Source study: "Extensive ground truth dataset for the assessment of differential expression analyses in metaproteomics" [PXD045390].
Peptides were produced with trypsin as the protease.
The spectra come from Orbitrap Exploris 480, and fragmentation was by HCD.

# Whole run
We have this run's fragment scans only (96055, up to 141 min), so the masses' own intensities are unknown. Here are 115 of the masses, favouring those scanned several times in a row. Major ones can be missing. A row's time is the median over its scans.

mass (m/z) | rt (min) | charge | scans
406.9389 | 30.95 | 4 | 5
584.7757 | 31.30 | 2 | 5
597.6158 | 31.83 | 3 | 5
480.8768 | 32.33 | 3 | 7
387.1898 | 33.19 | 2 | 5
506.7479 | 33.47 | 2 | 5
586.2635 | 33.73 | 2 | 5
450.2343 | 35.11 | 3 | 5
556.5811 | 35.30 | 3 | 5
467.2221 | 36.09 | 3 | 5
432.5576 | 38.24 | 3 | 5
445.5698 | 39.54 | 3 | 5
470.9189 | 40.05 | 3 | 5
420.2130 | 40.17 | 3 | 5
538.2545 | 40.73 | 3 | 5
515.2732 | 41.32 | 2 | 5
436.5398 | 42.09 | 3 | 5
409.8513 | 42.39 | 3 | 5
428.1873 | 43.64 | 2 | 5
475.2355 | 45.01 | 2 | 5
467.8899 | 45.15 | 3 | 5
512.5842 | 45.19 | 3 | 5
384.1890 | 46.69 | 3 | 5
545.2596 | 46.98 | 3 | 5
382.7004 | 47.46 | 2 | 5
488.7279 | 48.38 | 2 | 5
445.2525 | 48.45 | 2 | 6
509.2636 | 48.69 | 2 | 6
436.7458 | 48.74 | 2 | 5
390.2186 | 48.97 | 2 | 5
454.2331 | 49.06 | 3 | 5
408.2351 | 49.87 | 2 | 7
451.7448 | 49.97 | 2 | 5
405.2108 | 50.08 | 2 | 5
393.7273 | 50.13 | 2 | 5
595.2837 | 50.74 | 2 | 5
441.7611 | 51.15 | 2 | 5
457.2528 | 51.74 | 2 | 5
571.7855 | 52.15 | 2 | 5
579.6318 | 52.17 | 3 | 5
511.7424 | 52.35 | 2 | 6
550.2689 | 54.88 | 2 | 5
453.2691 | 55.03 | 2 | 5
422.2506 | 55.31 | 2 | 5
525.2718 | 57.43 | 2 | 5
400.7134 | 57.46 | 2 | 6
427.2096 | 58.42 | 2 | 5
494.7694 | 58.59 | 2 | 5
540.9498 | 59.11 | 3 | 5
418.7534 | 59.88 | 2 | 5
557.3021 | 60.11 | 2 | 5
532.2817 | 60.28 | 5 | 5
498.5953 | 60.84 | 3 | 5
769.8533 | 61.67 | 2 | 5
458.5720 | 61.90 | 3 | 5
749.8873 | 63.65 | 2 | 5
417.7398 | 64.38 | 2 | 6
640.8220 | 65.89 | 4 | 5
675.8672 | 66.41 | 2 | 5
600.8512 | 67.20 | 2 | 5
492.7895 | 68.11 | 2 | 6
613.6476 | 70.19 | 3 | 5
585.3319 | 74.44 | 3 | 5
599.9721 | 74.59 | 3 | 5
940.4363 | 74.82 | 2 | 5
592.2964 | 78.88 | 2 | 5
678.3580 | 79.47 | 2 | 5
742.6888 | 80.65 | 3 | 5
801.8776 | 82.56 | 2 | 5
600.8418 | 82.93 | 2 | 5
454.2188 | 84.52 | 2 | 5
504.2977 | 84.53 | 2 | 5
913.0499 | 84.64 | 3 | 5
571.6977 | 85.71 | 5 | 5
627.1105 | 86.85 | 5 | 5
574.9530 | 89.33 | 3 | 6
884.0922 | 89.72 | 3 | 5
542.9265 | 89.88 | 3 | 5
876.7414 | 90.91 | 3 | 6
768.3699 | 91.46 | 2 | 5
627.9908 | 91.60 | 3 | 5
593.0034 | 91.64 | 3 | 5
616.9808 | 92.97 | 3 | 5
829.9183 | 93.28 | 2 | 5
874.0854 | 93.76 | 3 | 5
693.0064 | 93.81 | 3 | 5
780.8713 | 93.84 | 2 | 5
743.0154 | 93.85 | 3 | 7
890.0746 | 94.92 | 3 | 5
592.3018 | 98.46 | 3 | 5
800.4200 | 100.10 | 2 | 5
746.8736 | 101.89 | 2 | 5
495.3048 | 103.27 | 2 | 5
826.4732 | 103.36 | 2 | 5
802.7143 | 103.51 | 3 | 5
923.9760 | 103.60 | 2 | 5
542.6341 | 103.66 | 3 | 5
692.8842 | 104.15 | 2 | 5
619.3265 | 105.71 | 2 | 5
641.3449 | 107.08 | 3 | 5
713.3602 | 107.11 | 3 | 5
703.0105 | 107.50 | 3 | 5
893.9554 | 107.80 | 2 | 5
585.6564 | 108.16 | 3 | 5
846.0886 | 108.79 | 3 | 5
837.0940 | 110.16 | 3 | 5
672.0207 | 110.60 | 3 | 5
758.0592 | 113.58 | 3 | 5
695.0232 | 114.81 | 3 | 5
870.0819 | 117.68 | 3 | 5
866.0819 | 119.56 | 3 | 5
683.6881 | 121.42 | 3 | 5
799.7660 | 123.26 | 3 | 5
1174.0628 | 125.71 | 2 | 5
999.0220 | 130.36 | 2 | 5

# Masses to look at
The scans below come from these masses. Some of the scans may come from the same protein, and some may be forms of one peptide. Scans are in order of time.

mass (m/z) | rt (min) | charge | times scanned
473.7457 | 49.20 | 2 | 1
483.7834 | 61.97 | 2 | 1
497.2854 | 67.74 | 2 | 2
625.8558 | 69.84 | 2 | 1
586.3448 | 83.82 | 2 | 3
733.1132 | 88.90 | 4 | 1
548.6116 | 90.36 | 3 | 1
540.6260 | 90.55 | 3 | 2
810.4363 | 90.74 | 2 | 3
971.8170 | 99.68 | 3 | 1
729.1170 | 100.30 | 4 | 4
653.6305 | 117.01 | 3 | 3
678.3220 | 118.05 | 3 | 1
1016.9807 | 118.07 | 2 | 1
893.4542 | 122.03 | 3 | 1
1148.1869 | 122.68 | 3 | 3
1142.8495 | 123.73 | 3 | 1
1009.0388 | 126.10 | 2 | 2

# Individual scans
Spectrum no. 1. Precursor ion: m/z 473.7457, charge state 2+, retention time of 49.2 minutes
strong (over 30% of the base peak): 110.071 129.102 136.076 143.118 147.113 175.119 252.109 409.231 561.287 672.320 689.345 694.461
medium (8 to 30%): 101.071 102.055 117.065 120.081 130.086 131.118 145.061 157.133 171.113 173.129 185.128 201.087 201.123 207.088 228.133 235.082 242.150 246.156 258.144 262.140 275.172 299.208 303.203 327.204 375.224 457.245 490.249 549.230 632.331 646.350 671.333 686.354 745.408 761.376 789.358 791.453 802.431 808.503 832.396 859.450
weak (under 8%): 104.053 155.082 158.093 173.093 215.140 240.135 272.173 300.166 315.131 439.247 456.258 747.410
Assigned peaks: y1 = 147.113; y2 = 262.140; y3 = 375.224; y4 = 490.249; y5 = 561.287; y6 = 689.345; y7 = 802.431; y8 = 859.450; b2 = 145.061; b3 = 258.144; b5 = 457.245; y1-H2O = 129.102; y1-NH3 = 130.086; y6-H2O = 671.333; y6-NH3 = 672.320; b3-H2O = 240.135; a2 = 117.065; int QAD = 315.131; imm(Q) = 101.071
Likeliest peptide: SGLQADLDK [99%]
Source protein: Aconitate hydratase (acnA, Q1MAL8, Rhizobium johnstonii)

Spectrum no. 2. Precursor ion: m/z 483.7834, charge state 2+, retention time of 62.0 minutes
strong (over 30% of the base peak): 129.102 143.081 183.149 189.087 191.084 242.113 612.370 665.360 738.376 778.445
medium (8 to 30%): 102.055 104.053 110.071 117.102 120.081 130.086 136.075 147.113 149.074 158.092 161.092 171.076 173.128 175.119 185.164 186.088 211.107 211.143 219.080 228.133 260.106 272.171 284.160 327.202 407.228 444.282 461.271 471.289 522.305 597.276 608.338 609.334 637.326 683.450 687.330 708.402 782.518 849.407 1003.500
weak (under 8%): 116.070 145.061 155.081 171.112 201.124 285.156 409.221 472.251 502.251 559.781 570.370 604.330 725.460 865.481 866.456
Assigned peaks: y1 = 147.113; y4 = 444.282; y6 = 612.370; y7 = 725.460; b2 = 145.061; b3 = 242.113; y1-H2O = 129.102; y1-NH3 = 130.086
Likeliest peptide: SGPLPAPISK [99%]
Source protein: Aconitate hydratase (acnA, Q1MAL8, Rhizobium johnstonii)

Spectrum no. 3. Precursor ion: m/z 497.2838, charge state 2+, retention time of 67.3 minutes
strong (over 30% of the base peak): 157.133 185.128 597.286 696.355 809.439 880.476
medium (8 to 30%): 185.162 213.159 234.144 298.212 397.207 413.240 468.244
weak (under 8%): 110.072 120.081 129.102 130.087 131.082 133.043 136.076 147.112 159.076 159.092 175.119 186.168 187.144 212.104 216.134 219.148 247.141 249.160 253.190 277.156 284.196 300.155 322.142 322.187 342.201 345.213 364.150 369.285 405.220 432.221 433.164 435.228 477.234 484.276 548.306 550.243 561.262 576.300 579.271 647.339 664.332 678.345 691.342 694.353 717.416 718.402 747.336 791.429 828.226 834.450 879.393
Assigned peaks: y1 = 147.112; y2 = 234.144; y3 = 397.207; y4 = 468.244; y5 = 597.286; y6 = 696.355; y7 = 809.439; y7++ = 405.220; y8 = 880.476; b2 = 185.128; b3 = 298.212; y1-H2O = 129.102; y1-NH3 = 130.087; y2-H2O = 216.134; y5-H2O = 579.271; y6-H2O = 678.345; y7-H2O = 791.429; a2 = 157.133; int LV = 213.159; int ALV = 284.196; int VEA = 300.155; int LVE = 342.201; int EAY = 364.150; int ALVE = 413.240; imm(Y) = 136.076
Likeliest peptide: IALVEAYSK [99%]
Source protein: Aconitate hydratase (acnA, Q1MAL8, Rhizobium johnstonii)

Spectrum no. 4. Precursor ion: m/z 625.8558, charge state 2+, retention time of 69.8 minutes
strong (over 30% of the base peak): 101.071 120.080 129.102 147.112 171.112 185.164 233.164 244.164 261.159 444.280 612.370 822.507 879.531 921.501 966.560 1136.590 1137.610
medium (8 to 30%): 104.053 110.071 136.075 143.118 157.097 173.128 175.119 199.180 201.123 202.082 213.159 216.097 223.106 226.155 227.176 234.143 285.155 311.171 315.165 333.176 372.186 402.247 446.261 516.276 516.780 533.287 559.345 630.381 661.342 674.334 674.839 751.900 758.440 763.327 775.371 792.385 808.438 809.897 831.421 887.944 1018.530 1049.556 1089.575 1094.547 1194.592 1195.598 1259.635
Against scan 2, this peptide measures about 284.14 Da heavier. Shared peaks include that scan's y1, y4 and y6.
Assigned peaks: y1 = 147.112; y2 = 234.143; y4 = 444.280; y6 = 612.370; y8 = 822.507; y9 = 879.531; y10 = 966.560; b2 = 171.112; b3 = 285.155; b4 = 372.186; y1-H2O = 129.102; a2 = 143.118
Likeliest peptide: IGNSGPLPAPISK [99%]
Source protein: Aconitate hydratase (acnA, Q1MAL8, Rhizobium johnstonii)

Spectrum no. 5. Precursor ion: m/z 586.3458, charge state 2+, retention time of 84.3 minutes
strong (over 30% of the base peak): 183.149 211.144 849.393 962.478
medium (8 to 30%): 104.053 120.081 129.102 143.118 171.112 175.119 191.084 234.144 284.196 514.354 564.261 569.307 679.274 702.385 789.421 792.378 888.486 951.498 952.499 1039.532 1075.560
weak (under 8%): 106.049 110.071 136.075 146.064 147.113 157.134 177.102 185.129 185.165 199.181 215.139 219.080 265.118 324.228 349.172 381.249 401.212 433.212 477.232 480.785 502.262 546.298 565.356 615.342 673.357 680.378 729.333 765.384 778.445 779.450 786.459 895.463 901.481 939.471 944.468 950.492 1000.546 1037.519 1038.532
Assigned peaks: y1 = 175.119; y4 = 433.212; y5 = 546.298; y7 = 702.385; y8 = 789.421; y9 = 888.486; b2 = 171.112; b3 = 284.196; a2 = 143.118
Likeliest peptide: GLIVSGVLSGNR [99%]
Source protein: Aconitate hydratase (acnA, Q1MAL8, Rhizobium johnstonii)

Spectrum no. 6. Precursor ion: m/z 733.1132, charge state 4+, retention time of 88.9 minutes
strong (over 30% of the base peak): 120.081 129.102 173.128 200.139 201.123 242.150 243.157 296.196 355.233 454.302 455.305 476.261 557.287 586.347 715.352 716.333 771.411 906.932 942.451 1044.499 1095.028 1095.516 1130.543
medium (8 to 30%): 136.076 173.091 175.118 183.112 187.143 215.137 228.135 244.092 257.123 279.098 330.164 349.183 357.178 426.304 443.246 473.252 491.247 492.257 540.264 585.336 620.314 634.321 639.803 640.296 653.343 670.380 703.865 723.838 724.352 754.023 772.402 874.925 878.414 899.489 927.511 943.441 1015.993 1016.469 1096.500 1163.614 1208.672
Assigned peaks: y1 = 175.118; y7 = 771.411; y11++ = 653.343; y12++ = 703.865; y15++ = 878.414; y16++ = 906.932; y17++ = 942.451; y18++ = 1015.993; y19++ = 1044.499; y20++ = 1095.028; y21++ = 1130.543; y21+++ = 754.023; b2 = 201.123; b4 = 443.246; b5 = 557.287; b6 = 670.380; b9 = 899.489; b2-H2O = 183.112; b3-H2O = 296.196; b5-NH3 = 540.264; a2 = 173.128; int SLE = 330.164; int LEN = 357.178; imm(F) = 120.081; imm(Y) = 136.076
Likeliest peptide: ISLENIATGFAGSM(+15.99)DTDYKKPGQLSNR [99%]
Source protein: Aconitate hydratase (acnA, Q1MAL8, Rhizobium johnstonii)

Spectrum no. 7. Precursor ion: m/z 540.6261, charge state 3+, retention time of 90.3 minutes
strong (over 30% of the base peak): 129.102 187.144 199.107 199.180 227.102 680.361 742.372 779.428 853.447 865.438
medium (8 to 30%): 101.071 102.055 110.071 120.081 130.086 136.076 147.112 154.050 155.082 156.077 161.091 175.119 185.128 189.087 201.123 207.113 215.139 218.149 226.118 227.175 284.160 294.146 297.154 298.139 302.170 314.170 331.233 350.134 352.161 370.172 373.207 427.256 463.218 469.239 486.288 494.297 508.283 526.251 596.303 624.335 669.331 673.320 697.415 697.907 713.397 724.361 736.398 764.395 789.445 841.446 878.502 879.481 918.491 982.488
Assigned peaks: y1 = 147.112; y2 = 218.149; y3 = 331.233; y4 = 494.297; y6 = 680.361; y7 = 779.428; y8 = 878.502; y12++ = 624.335; b2 = 189.087; b3 = 302.170; b4 = 373.207; b8 = 742.372; b9 = 841.446; y1-H2O = 129.102; y1-NH3 = 130.086; y2-NH3 = 201.123; b3-H2O = 284.160; b7-H2O = 596.303; b8-H2O = 724.361; a2 = 161.091; int APG = 226.118; int GEY = 350.134; int PGSQ = 370.172; int GEYL = 463.218; int PGSQV = 469.239; imm(Q) = 101.071; imm(E) = 102.055; imm(Y) = 136.076
Likeliest peptide: TSLAPGSQVVGEYLAK [99%]
Source protein: Aconitate hydratase (acnA, Q1MAL8, Rhizobium johnstonii)

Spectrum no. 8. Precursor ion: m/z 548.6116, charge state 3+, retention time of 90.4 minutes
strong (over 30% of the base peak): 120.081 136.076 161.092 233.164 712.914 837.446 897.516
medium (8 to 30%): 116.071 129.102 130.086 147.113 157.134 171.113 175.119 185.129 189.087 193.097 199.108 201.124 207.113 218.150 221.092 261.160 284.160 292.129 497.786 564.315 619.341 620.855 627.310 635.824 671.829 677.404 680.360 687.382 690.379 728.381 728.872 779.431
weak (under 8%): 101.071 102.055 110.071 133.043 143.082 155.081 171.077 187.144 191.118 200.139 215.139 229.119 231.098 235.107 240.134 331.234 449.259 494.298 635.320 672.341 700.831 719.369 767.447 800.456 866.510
Assigned peaks: nothing assigned
Likeliest peptide: no confident match

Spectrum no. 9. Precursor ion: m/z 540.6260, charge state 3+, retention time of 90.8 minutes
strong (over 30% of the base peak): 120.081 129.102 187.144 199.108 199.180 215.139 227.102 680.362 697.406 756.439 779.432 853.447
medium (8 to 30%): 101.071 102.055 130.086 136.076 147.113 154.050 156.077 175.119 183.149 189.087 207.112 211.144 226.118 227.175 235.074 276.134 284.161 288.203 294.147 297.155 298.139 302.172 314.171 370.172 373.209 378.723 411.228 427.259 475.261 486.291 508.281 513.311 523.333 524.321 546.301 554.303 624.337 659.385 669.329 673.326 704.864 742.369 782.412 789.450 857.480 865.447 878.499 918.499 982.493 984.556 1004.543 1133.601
The same precursor as scan 7 and at about the same time. Shared peaks include that scan's b3, b4, b8, y1, y6, y7, y8 and y12++.
Assigned peaks: y1 = 147.113; y6 = 680.362; y7 = 779.432; y8 = 878.499; y12++ = 624.337; b2 = 189.087; b3 = 302.172; b4 = 373.209; b8 = 742.369; y1-H2O = 129.102; y1-NH3 = 130.086; b3-H2O = 284.161; imm(Q) = 101.071; imm(E) = 102.055; imm(Y) = 136.076
Likeliest peptide: TSLAPGSQVVGEYLAK [90%]
Source protein: Aconitate hydratase (acnA, Q1MAL8, Rhizobium johnstonii)
Another precursor seems to contribute: TLFQEFTPLAGDRK, 3+, precursor 541.62. Ions: b2 = 215.139; y4 = 475.261; y5 = 546.301; y6 = 659.385; y7 = 756.439; y8 = 857.480; y10 = 1133.601

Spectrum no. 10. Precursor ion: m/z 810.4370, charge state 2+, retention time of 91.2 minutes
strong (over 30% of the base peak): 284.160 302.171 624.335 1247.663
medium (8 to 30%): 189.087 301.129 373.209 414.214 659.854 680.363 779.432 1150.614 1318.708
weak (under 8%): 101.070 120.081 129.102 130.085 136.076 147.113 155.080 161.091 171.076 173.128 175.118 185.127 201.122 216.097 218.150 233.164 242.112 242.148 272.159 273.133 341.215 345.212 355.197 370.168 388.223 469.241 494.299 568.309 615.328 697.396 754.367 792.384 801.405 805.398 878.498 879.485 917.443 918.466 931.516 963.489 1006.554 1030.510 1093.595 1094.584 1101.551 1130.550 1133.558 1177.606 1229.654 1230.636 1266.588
Same neutral mass as scan 7, at another charge. Shared peaks include scan 7's b4, y1, y2, y4, y6, y7, y8 and y12++.
Assigned peaks: y1 = 147.113; y2 = 218.150; y4 = 494.299; y6 = 680.363; y7 = 779.432; y8 = 878.498; y9 = 1006.554; y10 = 1093.595; y11 = 1150.614; y12 = 1247.663; y12++ = 624.335; y13 = 1318.708; y13++ = 659.854; b2 = 189.087; b3 = 302.171; b4 = 373.209; y1-H2O = 129.102; y1-NH3 = 130.085; y2-NH3 = 201.122; y12-H2O = 1229.654; y12-NH3 = 1230.636; y12-H2O++ = 615.328; b2-H2O = 171.076; b3-H2O = 284.160; b4-H2O = 355.197; a2 = 161.091; a4 = 345.212; int PG = 155.080; int LA = 185.127; int SQ = 216.097; int PGS = 242.112; int SLA = 272.159; int PGSQV = 469.241; int PGSQVV = 568.309; imm(Q) = 101.070; imm(Y) = 136.076
Likeliest peptide: TSLAPGSQVVGEYLAK [99%]
Source protein: Aconitate hydratase (acnA, Q1MAL8, Rhizobium johnstonii)

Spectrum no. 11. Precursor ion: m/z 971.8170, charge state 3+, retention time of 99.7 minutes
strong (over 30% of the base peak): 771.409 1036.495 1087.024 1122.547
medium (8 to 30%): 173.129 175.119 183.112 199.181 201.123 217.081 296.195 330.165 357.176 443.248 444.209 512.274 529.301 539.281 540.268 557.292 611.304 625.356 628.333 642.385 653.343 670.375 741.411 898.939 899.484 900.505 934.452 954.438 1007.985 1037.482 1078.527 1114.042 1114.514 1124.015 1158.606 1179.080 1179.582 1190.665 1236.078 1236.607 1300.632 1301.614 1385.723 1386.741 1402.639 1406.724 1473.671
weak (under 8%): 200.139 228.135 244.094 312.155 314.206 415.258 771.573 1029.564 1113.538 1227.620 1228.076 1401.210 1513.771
Relative to scan 6, this peptide measures about 15.99 Da lighter. The peaks in common include that scan's b2, b4, b5, b6, b9, y1, y7 and y11++. Shifted by that mass, divided by the ion's charge: scan 6's y16++ to 898.939, y17++ to 934.452, y19++ to 1036.495, y20++ to 1087.024, y21++ to 1122.547.
Assigned peaks: y1 = 175.119; y7 = 771.409; y10 = 1190.665; y11++ = 653.343; y12 = 1406.724; y16++ = 898.939; y17++ = 934.452; y19++ = 1036.495; y20++ = 1087.024; y21++ = 1122.547; y22++ = 1179.080; y24++ = 1300.632; b2 = 201.123; b3 = 314.206; b4 = 443.248; b5 = 557.292; b6 = 670.375; b7 = 741.411; b9 = 899.484; b19++ = 1007.985; y21-H2O++ = 1113.538; y21-NH3++ = 1114.042; b2-H2O = 183.112; b3-H2O = 296.195; b5-H2O = 539.281; b5-NH3 = 540.268; a2 = 173.129; a5 = 529.301; a6 = 642.385; int NI-CO = 200.139; int DT = 217.081; int NI = 228.135; int EN = 244.094; int SLE-H2O = 312.155; int SLE = 330.165; int LEN = 357.176; int SLEN = 444.209; y22++ iso1 = 1179.582
Likeliest peptide: ISLENIATGFAGSMDTDYKKPGQLSNR [99%]
Source protein: Aconitate hydratase (acnA, Q1MAL8, Rhizobium johnstonii)

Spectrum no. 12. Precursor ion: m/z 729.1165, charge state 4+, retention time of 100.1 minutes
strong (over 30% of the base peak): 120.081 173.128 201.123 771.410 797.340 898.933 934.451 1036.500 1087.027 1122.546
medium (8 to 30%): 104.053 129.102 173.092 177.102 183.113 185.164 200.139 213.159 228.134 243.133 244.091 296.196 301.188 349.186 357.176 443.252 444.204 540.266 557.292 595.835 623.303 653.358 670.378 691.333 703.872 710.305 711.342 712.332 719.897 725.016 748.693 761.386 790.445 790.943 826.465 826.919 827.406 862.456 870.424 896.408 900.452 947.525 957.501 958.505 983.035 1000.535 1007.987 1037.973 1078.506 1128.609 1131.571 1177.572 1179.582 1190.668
Same neutral mass as scan 11, in a different charge state and at about the same time. Recurring here: scan 11's y7, y10, y11++, y16++, y17++, y19++, y20++ and y21++.
Assigned peaks: y7 = 771.410; y10 = 1190.668; y10++ = 595.835; y11++ = 653.358; y12++ = 703.872; y13++ = 761.386; y14++ = 826.919; y15++ = 870.424; y16++ = 898.933; y17++ = 934.451; y17+++ = 623.303; y19++ = 1036.500; y19+++ = 691.333; y20++ = 1087.027; y20+++ = 725.016; y21++ = 1122.546; y21+++ = 748.693; b2 = 201.123; b4 = 443.252; b5 = 557.292; b6 = 670.378; b19++ = 1007.987; y20-NH3++ = 1078.506; b2-H2O = 183.113; b3-H2O = 296.196; b5-NH3 = 540.266; a2 = 173.128; int AT = 173.092; int NI-CO = 200.139; int NI = 228.134; int LE = 243.133; int EN = 244.091; int LEN = 357.176; imm(M) = 104.053; imm(F) = 120.081
Likeliest peptide: ISLENIATGFAGSMDTDYKKPGQLSNR [99%]
Source protein: Aconitate hydratase (acnA, Q1MAL8, Rhizobium johnstonii)

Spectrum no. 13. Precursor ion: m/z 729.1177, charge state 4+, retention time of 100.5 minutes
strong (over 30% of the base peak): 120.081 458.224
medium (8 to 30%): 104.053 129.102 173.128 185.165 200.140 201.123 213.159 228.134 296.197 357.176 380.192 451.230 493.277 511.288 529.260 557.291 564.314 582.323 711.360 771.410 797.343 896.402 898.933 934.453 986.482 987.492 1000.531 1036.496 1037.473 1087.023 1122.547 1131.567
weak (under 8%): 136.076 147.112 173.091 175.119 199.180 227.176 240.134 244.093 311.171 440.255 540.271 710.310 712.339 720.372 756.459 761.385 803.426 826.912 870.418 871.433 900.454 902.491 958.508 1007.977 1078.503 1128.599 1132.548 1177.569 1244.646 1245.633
Same precursor as scan 12 and at about the same time. Shared peaks include that scan's y13++, y14++, y15++, y16++, y17++, y19++, y20++ and y21++.
Assigned peaks: y1 = 175.119; y7 = 771.410; y13++ = 761.385; y14++ = 826.912; y15++ = 870.418; y16++ = 898.933; y17++ = 934.453; y19++ = 1036.496; y20++ = 1087.023; y21++ = 1122.547; b2 = 201.123; b5 = 557.291; b19++ = 1007.977; y20-NH3++ = 1078.503; b3-H2O = 296.197; b5-NH3 = 540.271; a2 = 173.128; int LEN = 357.176; imm(M) = 104.053; imm(F) = 120.081; imm(Y) = 136.076
Likeliest peptide: ISLENIATGFAGSMDTDYKKPGQLSNR [99%]
Source protein: Aconitate hydratase (acnA, Q1MAL8, Rhizobium johnstonii)

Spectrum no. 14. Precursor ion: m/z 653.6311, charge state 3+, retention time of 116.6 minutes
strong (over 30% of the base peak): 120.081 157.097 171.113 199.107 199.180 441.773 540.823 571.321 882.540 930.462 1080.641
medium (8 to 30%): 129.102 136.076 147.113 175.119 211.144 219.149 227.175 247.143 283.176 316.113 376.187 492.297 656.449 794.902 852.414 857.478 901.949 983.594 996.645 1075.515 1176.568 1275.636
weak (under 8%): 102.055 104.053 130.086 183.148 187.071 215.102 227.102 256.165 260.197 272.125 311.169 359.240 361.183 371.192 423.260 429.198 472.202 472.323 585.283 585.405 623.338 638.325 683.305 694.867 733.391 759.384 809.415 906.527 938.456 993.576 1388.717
Assigned peaks: y1 = 175.119; y3 = 361.183; y5 = 571.321; b2 = 247.143; b3 = 376.187; a2 = 219.149; imm(E) = 102.055; imm(M) = 104.053; imm(F) = 120.081
Likeliest peptide: FVEFFGPGMDNM(+15.99)PLADR [50%]; else FVEFFGPGM(+15.99)DNMPLADR [40%]
Source protein: Aconitate hydratase (acnA, Q1MAL8, Rhizobium johnstonii)
Another precursor seems to contribute: VGVDAEIVTHEWAEYLK, 3+, precursor 653.67. Ions: y1 = 147.113; b2 = 157.097; b3 = 256.165; y2 = 260.197; b4 = 371.192; y3 = 423.260; y5 = 623.338; y6 = 809.415; y7 = 938.456; y8 = 1075.515; y9 = 1176.568; y10 = 1275.636; y11 = 1388.717

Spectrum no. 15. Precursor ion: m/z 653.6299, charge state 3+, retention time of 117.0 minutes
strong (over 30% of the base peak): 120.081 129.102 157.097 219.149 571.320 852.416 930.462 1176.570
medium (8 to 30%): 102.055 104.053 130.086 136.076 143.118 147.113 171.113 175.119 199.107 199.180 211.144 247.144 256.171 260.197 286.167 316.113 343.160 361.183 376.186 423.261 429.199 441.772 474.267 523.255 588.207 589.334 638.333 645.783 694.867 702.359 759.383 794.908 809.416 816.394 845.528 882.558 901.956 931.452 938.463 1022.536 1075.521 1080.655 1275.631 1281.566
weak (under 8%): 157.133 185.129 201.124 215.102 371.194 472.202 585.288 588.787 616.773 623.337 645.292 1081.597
Assigned peaks: y1 = 175.119; y3 = 361.183; y4 = 474.267; y5 = 571.320; y6 = 702.359; y11++ = 616.773; b2 = 247.144; b3 = 376.186; b4 = 523.255; a2 = 219.149; imm(E) = 102.055; imm(M) = 104.053; imm(F) = 120.081
Likeliest peptide: FVEFFGPGM(+15.99)DNMPLADR [98%]
Source protein: Aconitate hydratase (acnA, Q1MAL8, Rhizobium johnstonii)
Another precursor seems to contribute: VGVDAEIVTHEWAEYLK, 3+, precursor 653.67. Ions: y1 = 147.113; b2 = 157.097; y2 = 260.197; b4 = 371.194; y3 = 423.261; y5 = 623.337; y6 = 809.416; y7 = 938.463; y8 = 1075.521; y9 = 1176.570; y10 = 1275.631

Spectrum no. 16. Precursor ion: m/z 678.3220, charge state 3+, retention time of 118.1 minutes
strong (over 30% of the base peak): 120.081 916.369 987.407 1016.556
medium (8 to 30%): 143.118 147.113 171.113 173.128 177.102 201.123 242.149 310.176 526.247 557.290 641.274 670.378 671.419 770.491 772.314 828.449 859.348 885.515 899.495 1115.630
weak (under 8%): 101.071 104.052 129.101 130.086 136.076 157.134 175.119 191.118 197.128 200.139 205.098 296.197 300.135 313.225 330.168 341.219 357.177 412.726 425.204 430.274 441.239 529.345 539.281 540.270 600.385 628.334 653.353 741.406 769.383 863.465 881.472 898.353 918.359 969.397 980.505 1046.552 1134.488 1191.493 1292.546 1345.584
Compared with scan 11, this peptide measures about 880.48 Da lighter. Recurring here: that scan's b2, b5, b6, b7 and b9. Shifted by that mass: scan 11's y10 to 310.176 (y2 here), y12 to 526.247 (y4 here).
Assigned peaks: y1 = 147.113; y2 = 310.176; y3 = 425.204; y4 = 526.247; y5 = 641.274; y6 = 772.314; y7 = 859.348; y8 = 916.369; y9 = 987.407; y10 = 1134.488; y11 = 1191.493; y12 = 1292.546; b2 = 201.123; b5 = 557.290; b6 = 670.378; b7 = 741.406; b9 = 899.495; b10 = 1046.552; y1-H2O = 129.101; y1-NH3 = 130.086; y8-H2O = 898.353; y9-H2O = 969.397; y13-H2O = 1345.584; b3-H2O = 296.197; b5-H2O = 539.281; b5-NH3 = 540.270; b6-NH3 = 653.353; b9-H2O = 881.472; a2 = 173.128; int GF-CO = 177.102; int GF = 205.098; int LEN = 357.177; imm(M) = 104.052; imm(F) = 120.081; imm(Y) = 136.076
Likeliest peptide: ISLENIATGFAGSMDTDYK [99%]
Source protein: Aconitate hydratase (acnA, Q1MAL8, Rhizobium johnstonii)
Another precursor seems to contribute: GLAVMDVAAVALAR, 2+, precursor 678.89. Ions: b2 = 171.113; y1 = 175.119; b3 = 242.149; b4 = 341.219; y4 = 430.274; y5 = 529.345; y6 = 600.385; y7 = 671.419; y8 = 770.491; y9 = 885.515; y10 = 1016.556

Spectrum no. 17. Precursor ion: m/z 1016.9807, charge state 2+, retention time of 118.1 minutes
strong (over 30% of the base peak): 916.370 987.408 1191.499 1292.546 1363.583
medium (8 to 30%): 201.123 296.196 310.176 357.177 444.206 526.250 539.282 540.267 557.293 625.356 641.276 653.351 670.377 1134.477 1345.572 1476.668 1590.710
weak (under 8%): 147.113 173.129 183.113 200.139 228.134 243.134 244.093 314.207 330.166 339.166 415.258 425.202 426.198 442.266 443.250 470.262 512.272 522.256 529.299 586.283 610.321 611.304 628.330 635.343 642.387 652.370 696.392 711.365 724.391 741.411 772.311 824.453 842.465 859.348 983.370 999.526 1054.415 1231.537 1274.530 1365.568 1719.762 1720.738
The same neutral mass as scan 16, in a different charge state and at about the same time. The peaks in common include that scan's y5, y6, y7, y8, y9, y10, y11 and y12.
Assigned peaks: y1 = 147.113; y2 = 310.176; y3 = 425.202; y4 = 526.250; y5 = 641.276; y6 = 772.311; y7 = 859.348; y8 = 916.370; y9 = 987.408; y10 = 1134.477; y11 = 1191.499; y12 = 1292.546; y13 = 1363.583; y14 = 1476.668; y15 = 1590.710; y16 = 1719.762; b2 = 201.123; b3 = 314.207; b4 = 443.250; b5 = 557.293; b6 = 670.377; b7 = 741.411; b8 = 842.465; y12-H2O = 1274.530; y13-H2O = 1345.572; b2-H2O = 183.113; b3-H2O = 296.196; b5-H2O = 539.282; b5-NH3 = 540.267; b6-H2O = 652.370; b6-NH3 = 653.351; b7-NH3 = 724.391; b8-H2O = 824.453; a2 = 173.129; a4 = 415.258; a5 = 529.299; a6 = 642.387; int NI-CO = 200.139; int NI = 228.134; int LE = 243.134; int EN = 244.093; int SLE = 330.166; int LEN-H2O = 339.166; int LEN = 357.177; int SLEN = 444.206; int LENI = 470.262
Likeliest peptide: ISLENIATGFAGSMDTDYK [99%]
Source protein: Aconitate hydratase (acnA, Q1MAL8, Rhizobium johnstonii)

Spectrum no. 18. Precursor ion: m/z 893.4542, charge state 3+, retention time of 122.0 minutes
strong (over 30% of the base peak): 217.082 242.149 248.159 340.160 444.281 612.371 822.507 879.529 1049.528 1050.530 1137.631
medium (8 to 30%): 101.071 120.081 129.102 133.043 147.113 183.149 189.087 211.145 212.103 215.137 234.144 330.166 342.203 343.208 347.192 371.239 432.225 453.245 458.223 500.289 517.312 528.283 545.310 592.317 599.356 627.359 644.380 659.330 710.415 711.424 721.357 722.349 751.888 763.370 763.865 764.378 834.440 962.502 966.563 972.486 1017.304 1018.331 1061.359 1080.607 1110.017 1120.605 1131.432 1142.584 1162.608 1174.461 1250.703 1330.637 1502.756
Assigned peaks: y1 = 147.113; y2 = 234.144; y4 = 444.281; y6 = 612.371; y8 = 822.507; y9 = 879.529; y10 = 966.563; y11 = 1080.607; y12 = 1137.631; y13 = 1250.703; b4 = 432.225; b5 = 545.310; b6 = 644.380; y1-H2O = 129.102; y12-NH3 = 1120.605; b5-NH3 = 528.283; a5 = 517.312; imm(F) = 120.081; imm(C(cam)) = 133.043
Likeliest peptide: LGFNLVGFGC(+57.02)TTC(+57.02)IGNSGPLPAPISK picked at isotope +1 [99%]
Source protein: Aconitate hydratase (acnA, Q1MAL8, Rhizobium johnstonii)

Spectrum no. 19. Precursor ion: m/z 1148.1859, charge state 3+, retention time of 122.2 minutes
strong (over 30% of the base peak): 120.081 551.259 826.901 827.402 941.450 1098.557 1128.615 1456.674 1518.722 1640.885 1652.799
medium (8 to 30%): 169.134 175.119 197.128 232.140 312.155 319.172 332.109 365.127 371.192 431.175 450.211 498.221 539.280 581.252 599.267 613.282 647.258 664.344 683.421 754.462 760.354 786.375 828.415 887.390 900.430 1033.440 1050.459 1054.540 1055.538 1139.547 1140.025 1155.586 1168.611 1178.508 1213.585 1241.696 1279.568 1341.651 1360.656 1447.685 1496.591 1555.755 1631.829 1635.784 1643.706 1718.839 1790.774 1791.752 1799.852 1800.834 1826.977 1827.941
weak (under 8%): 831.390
Assigned peaks: y1 = 175.119; y2 = 232.140; y3 = 319.172; y4 = 450.211; y5 = 551.259; y6 = 664.344; y7 = 827.402; y8 = 941.450; y9 = 1054.540; y10 = 1155.586; y12 = 1341.651; y13 = 1456.674; y14 = 1555.755; y15 = 1652.799; y15++ = 826.901; y16 = 1799.852; y16++ = 900.430; b9 = 887.390; b10 = 1050.459; b12 = 1178.508; b13 = 1279.568; b15 = 1496.591; b16 = 1643.706; b17 = 1790.774; y15-NH3 = 1635.784; b10-NH3 = 1033.440; int PV-CO = 169.134; int PV = 197.128; int PVD = 312.155; int C(+57.02)GF = 365.127; int PVDGE = 498.221; int PVDGET = 599.267; imm(F) = 120.081
Likeliest peptide: ATIGNM(+15.99)GPEYGATC(+57.02)GFFPVDGETINYLTMSGR [99%]
Source protein: Aconitate hydratase (acnA, Q1MAL8, Rhizobium johnstonii)
Another precursor seems to contribute: ALDAVSVGDNLLPNYAPLNALR, 2+, precursor 1148.62. Ions: b4 = 371.192; y6 = 683.421; y7 = 754.462; b9 = 828.415; b11 = 1055.538; y10 = 1128.615; y11 = 1241.696; y15 = 1640.885; y17 = 1826.977

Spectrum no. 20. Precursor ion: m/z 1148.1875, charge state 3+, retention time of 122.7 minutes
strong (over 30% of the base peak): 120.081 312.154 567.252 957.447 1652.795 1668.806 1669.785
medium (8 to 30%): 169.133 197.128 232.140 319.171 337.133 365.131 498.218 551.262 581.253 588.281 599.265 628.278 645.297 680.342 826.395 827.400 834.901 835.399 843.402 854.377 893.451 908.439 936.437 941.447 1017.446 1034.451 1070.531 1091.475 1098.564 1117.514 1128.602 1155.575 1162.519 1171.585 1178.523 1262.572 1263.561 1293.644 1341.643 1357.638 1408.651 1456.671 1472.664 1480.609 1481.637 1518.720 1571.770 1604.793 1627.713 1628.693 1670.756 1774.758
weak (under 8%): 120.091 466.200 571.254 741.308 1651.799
Assigned peaks: y2 = 232.140; y3 = 319.171; y4 = 466.200; y5 = 567.252; y6 = 680.342; y7 = 843.402; y8 = 957.447; y9 = 1070.531; y10 = 1171.585; y12 = 1357.638; y13 = 1472.664; y15 = 1668.806; y15++ = 834.901; y16++ = 908.439; b6 = 588.281; b7 = 645.297; b10 = 1034.451; b11 = 1091.475; b12 = 1162.519; b13 = 1263.561; b15 = 1480.609; b16 = 1627.713; b17 = 1774.758; y8-CH4SO = 893.451; y12-CH4SO = 1293.644; y15-CH4SO = 1604.793; y15-NH3++ = 826.395; b6-NH3 = 571.254; b7-NH3 = 628.278; b9-NH3 = 854.377; b10-NH3 = 1017.446; int PV-CO = 169.133; int PV = 197.128; int PVD = 312.154; int C(+57.02)GF = 365.131; int PVDGE = 498.218; int PVDGET = 599.265; imm(F) = 120.081; y15++ iso1 = 835.399
Likeliest peptide: ATIGNMGPEYGATC(+57.02)GFFPVDGETINYLTM(+15.99)SGR [99%]
Source protein: Aconitate hydratase (acnA, Q1MAL8, Rhizobium johnstonii)

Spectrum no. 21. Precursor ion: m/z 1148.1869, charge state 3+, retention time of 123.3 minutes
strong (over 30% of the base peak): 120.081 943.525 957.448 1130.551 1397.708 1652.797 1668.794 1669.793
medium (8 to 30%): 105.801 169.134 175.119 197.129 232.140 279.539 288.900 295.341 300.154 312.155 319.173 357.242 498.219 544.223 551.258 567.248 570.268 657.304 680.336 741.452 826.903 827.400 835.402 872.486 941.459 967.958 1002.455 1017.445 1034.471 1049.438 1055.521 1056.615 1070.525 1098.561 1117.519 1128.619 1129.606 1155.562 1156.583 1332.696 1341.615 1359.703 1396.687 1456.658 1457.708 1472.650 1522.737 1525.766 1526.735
Same precursor as scan 19. Shared peaks include scan 19's y3, y5, y7, y8, y10, y13, y15 and y15++.
Assigned peaks: y1 = 175.119; y2 = 232.140; y3 = 319.173; y5 = 551.258; y7 = 827.400; y8 = 941.459; y10 = 1155.562; y13 = 1456.658; y15 = 1652.797; y15++ = 826.903; int PVD = 312.155; int PVDGE = 498.219; imm(F) = 120.081
Likeliest peptide: ATIGNM(+15.99)GPEYGATC(+57.02)GFFPVDGETINYLTMSGR [55%]; else ATIGNMGPEYGATC(+57.02)GFFPVDGETINYLTM(+15.99)SGR [35%]
Source protein: Aconitate hydratase (acnA, Q1MAL8, Rhizobium johnstonii)

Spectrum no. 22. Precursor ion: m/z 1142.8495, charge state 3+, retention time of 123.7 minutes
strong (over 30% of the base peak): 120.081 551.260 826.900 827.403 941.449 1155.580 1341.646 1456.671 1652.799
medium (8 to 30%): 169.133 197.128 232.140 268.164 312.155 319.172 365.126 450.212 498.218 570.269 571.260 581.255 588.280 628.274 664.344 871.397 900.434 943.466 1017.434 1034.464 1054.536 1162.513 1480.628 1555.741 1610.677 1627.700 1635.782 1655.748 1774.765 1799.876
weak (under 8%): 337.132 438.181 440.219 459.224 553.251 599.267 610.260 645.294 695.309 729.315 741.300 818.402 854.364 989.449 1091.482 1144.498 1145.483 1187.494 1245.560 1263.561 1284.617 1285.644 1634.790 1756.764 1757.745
Relative to scan 19, this peptide measures about 16.01 Da lighter. Recurring here: that scan's y10, y12, y13, y14, y15, y15++, y16 and y16++. Moved by the same mass: that scan's b9 to 871.397, b10 to 1034.464, b12 to 1162.513, b13 to 1263.561, b16 to 1627.700.
Assigned peaks: y2 = 232.140; y3 = 319.172; y4 = 450.212; y5 = 551.260; y6 = 664.344; y7 = 827.403; y8 = 941.449; y9 = 1054.536; y10 = 1155.580; y11 = 1284.617; y12 = 1341.646; y13 = 1456.671; y14 = 1555.741; y15 = 1652.799; y15++ = 826.900; y16 = 1799.876; y16++ = 900.434; b6 = 588.280; b9 = 871.397; b10 = 1034.464; b11 = 1091.482; b12 = 1162.513; b13 = 1263.561; b15 = 1480.628; b16 = 1627.700; b17 = 1774.765; y15-H2O = 1634.790; b3-H2O = 268.164; b6-H2O = 570.269; b6-NH3 = 571.260; b7-NH3 = 628.274; b9-NH3 = 854.364; b10-NH3 = 1017.434; b12-H2O = 1144.498; b12-NH3 = 1145.483; b13-H2O = 1245.560; int PV-CO = 169.133; int PV = 197.128; int PVD = 312.155; int C(+57.02)GF = 365.126; int FPVD = 459.224; int PVDGE = 498.218; int PVDGET = 599.267; imm(F) = 120.081; y15-H2O iso1 = 1635.782
Likeliest peptide: ATIGNMGPEYGATC(+57.02)GFFPVDGETINYLTMSGR [99%]
Source protein: Aconitate hydratase (acnA, Q1MAL8, Rhizobium johnstonii)

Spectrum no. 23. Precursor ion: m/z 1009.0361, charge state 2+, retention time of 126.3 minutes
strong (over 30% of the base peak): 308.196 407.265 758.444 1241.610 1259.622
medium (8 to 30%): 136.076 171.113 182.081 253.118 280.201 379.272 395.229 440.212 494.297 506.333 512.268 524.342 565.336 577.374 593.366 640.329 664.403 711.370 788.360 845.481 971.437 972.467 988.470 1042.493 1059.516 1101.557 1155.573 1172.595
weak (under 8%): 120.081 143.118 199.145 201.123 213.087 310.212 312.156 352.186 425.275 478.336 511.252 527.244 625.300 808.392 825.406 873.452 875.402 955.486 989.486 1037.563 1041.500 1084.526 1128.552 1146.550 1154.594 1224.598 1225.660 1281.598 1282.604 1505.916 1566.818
Assigned peaks: y1 = 182.081; y2 = 253.118; y3 = 352.186; y7 = 758.444; y8 = 845.481; b2 = 201.123; b5 = 512.268; b6 = 640.329; b7 = 711.370; b8 = 825.406; b9 = 988.470; b10 = 1101.557; b11 = 1172.595; b12 = 1259.622; b15 = 1566.818; b9-NH3 = 971.437; b10-NH3 = 1084.526; b11-H2O = 1154.594; b11-NH3 = 1155.573; b12-H2O = 1241.610; int VA-CO = 143.118; int VA = 171.113; int VV = 199.145; int PD = 213.087; int PPL = 308.196; int PLV = 310.212; int PDV = 312.156; int SPPL = 395.229; int PPLV = 407.265; int PDVQ = 440.212; int PPLVV = 506.333; int PDVQA = 511.252; int PPLVVA = 577.374; imm(Y) = 136.076
Likeliest peptide: ISPDVQANYLASPPLVVAY [99%]
Source protein: Aconitate hydratase (acnA, Q1MAL8, Rhizobium johnstonii)

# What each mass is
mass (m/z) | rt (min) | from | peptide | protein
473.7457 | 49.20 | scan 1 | SGLQADLDK | acnA
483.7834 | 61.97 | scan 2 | SGPLPAPISK | acnA
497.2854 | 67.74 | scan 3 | IALVEAYSK | acnA
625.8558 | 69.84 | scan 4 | IGNSGPLPAPISK | acnA
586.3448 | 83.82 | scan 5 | GLIVSGVLSGNR | acnA
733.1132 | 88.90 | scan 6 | ISLENIATGFAGSM(+15.99)DTDYKKPGQLSNR | acnA
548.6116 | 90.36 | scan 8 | unknown | -
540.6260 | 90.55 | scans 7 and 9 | TSLAPGSQVVGEYLAK | acnA
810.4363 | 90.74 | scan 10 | TSLAPGSQVVGEYLAK | acnA
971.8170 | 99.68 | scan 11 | ISLENIATGFAGSMDTDYKKPGQLSNR | acnA
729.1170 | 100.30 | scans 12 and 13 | ISLENIATGFAGSMDTDYKKPGQLSNR | acnA
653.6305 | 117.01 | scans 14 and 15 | FVEFFGPGM(+15.99)DNMPLADR | acnA
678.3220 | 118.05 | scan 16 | ISLENIATGFAGSMDTDYK | acnA
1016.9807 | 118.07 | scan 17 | ISLENIATGFAGSMDTDYK | acnA
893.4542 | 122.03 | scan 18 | LGFNLVGFGC(+57.02)TTC(+57.02)IGNSGPLPAPISK picked at isotope +1 | acnA
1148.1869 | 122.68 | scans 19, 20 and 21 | ATIGNMGPEYGATC(+57.02)GFFPVDGETINYLTM(+15.99)SGR | acnA
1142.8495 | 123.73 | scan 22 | ATIGNMGPEYGATC(+57.02)GFFPVDGETINYLTMSGR | acnA
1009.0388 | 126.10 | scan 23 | ISPDVQANYLASPPLVVAY | acnA

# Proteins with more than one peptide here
- Scans 1, 2, 3, 4, 5, 6, 7, 9, 10, 11, 12, 13, 14, 15, 16, 17, 18, 19, 20, 21, 22 and 23: 12 peptides of Aconitate hydratase (acnA, Q1MAL8, Rhizobium johnstonii). These scans cover residues 287-335, 340-348, 388-414, 469-519, 525-536 and 542-560 of its 896 residues.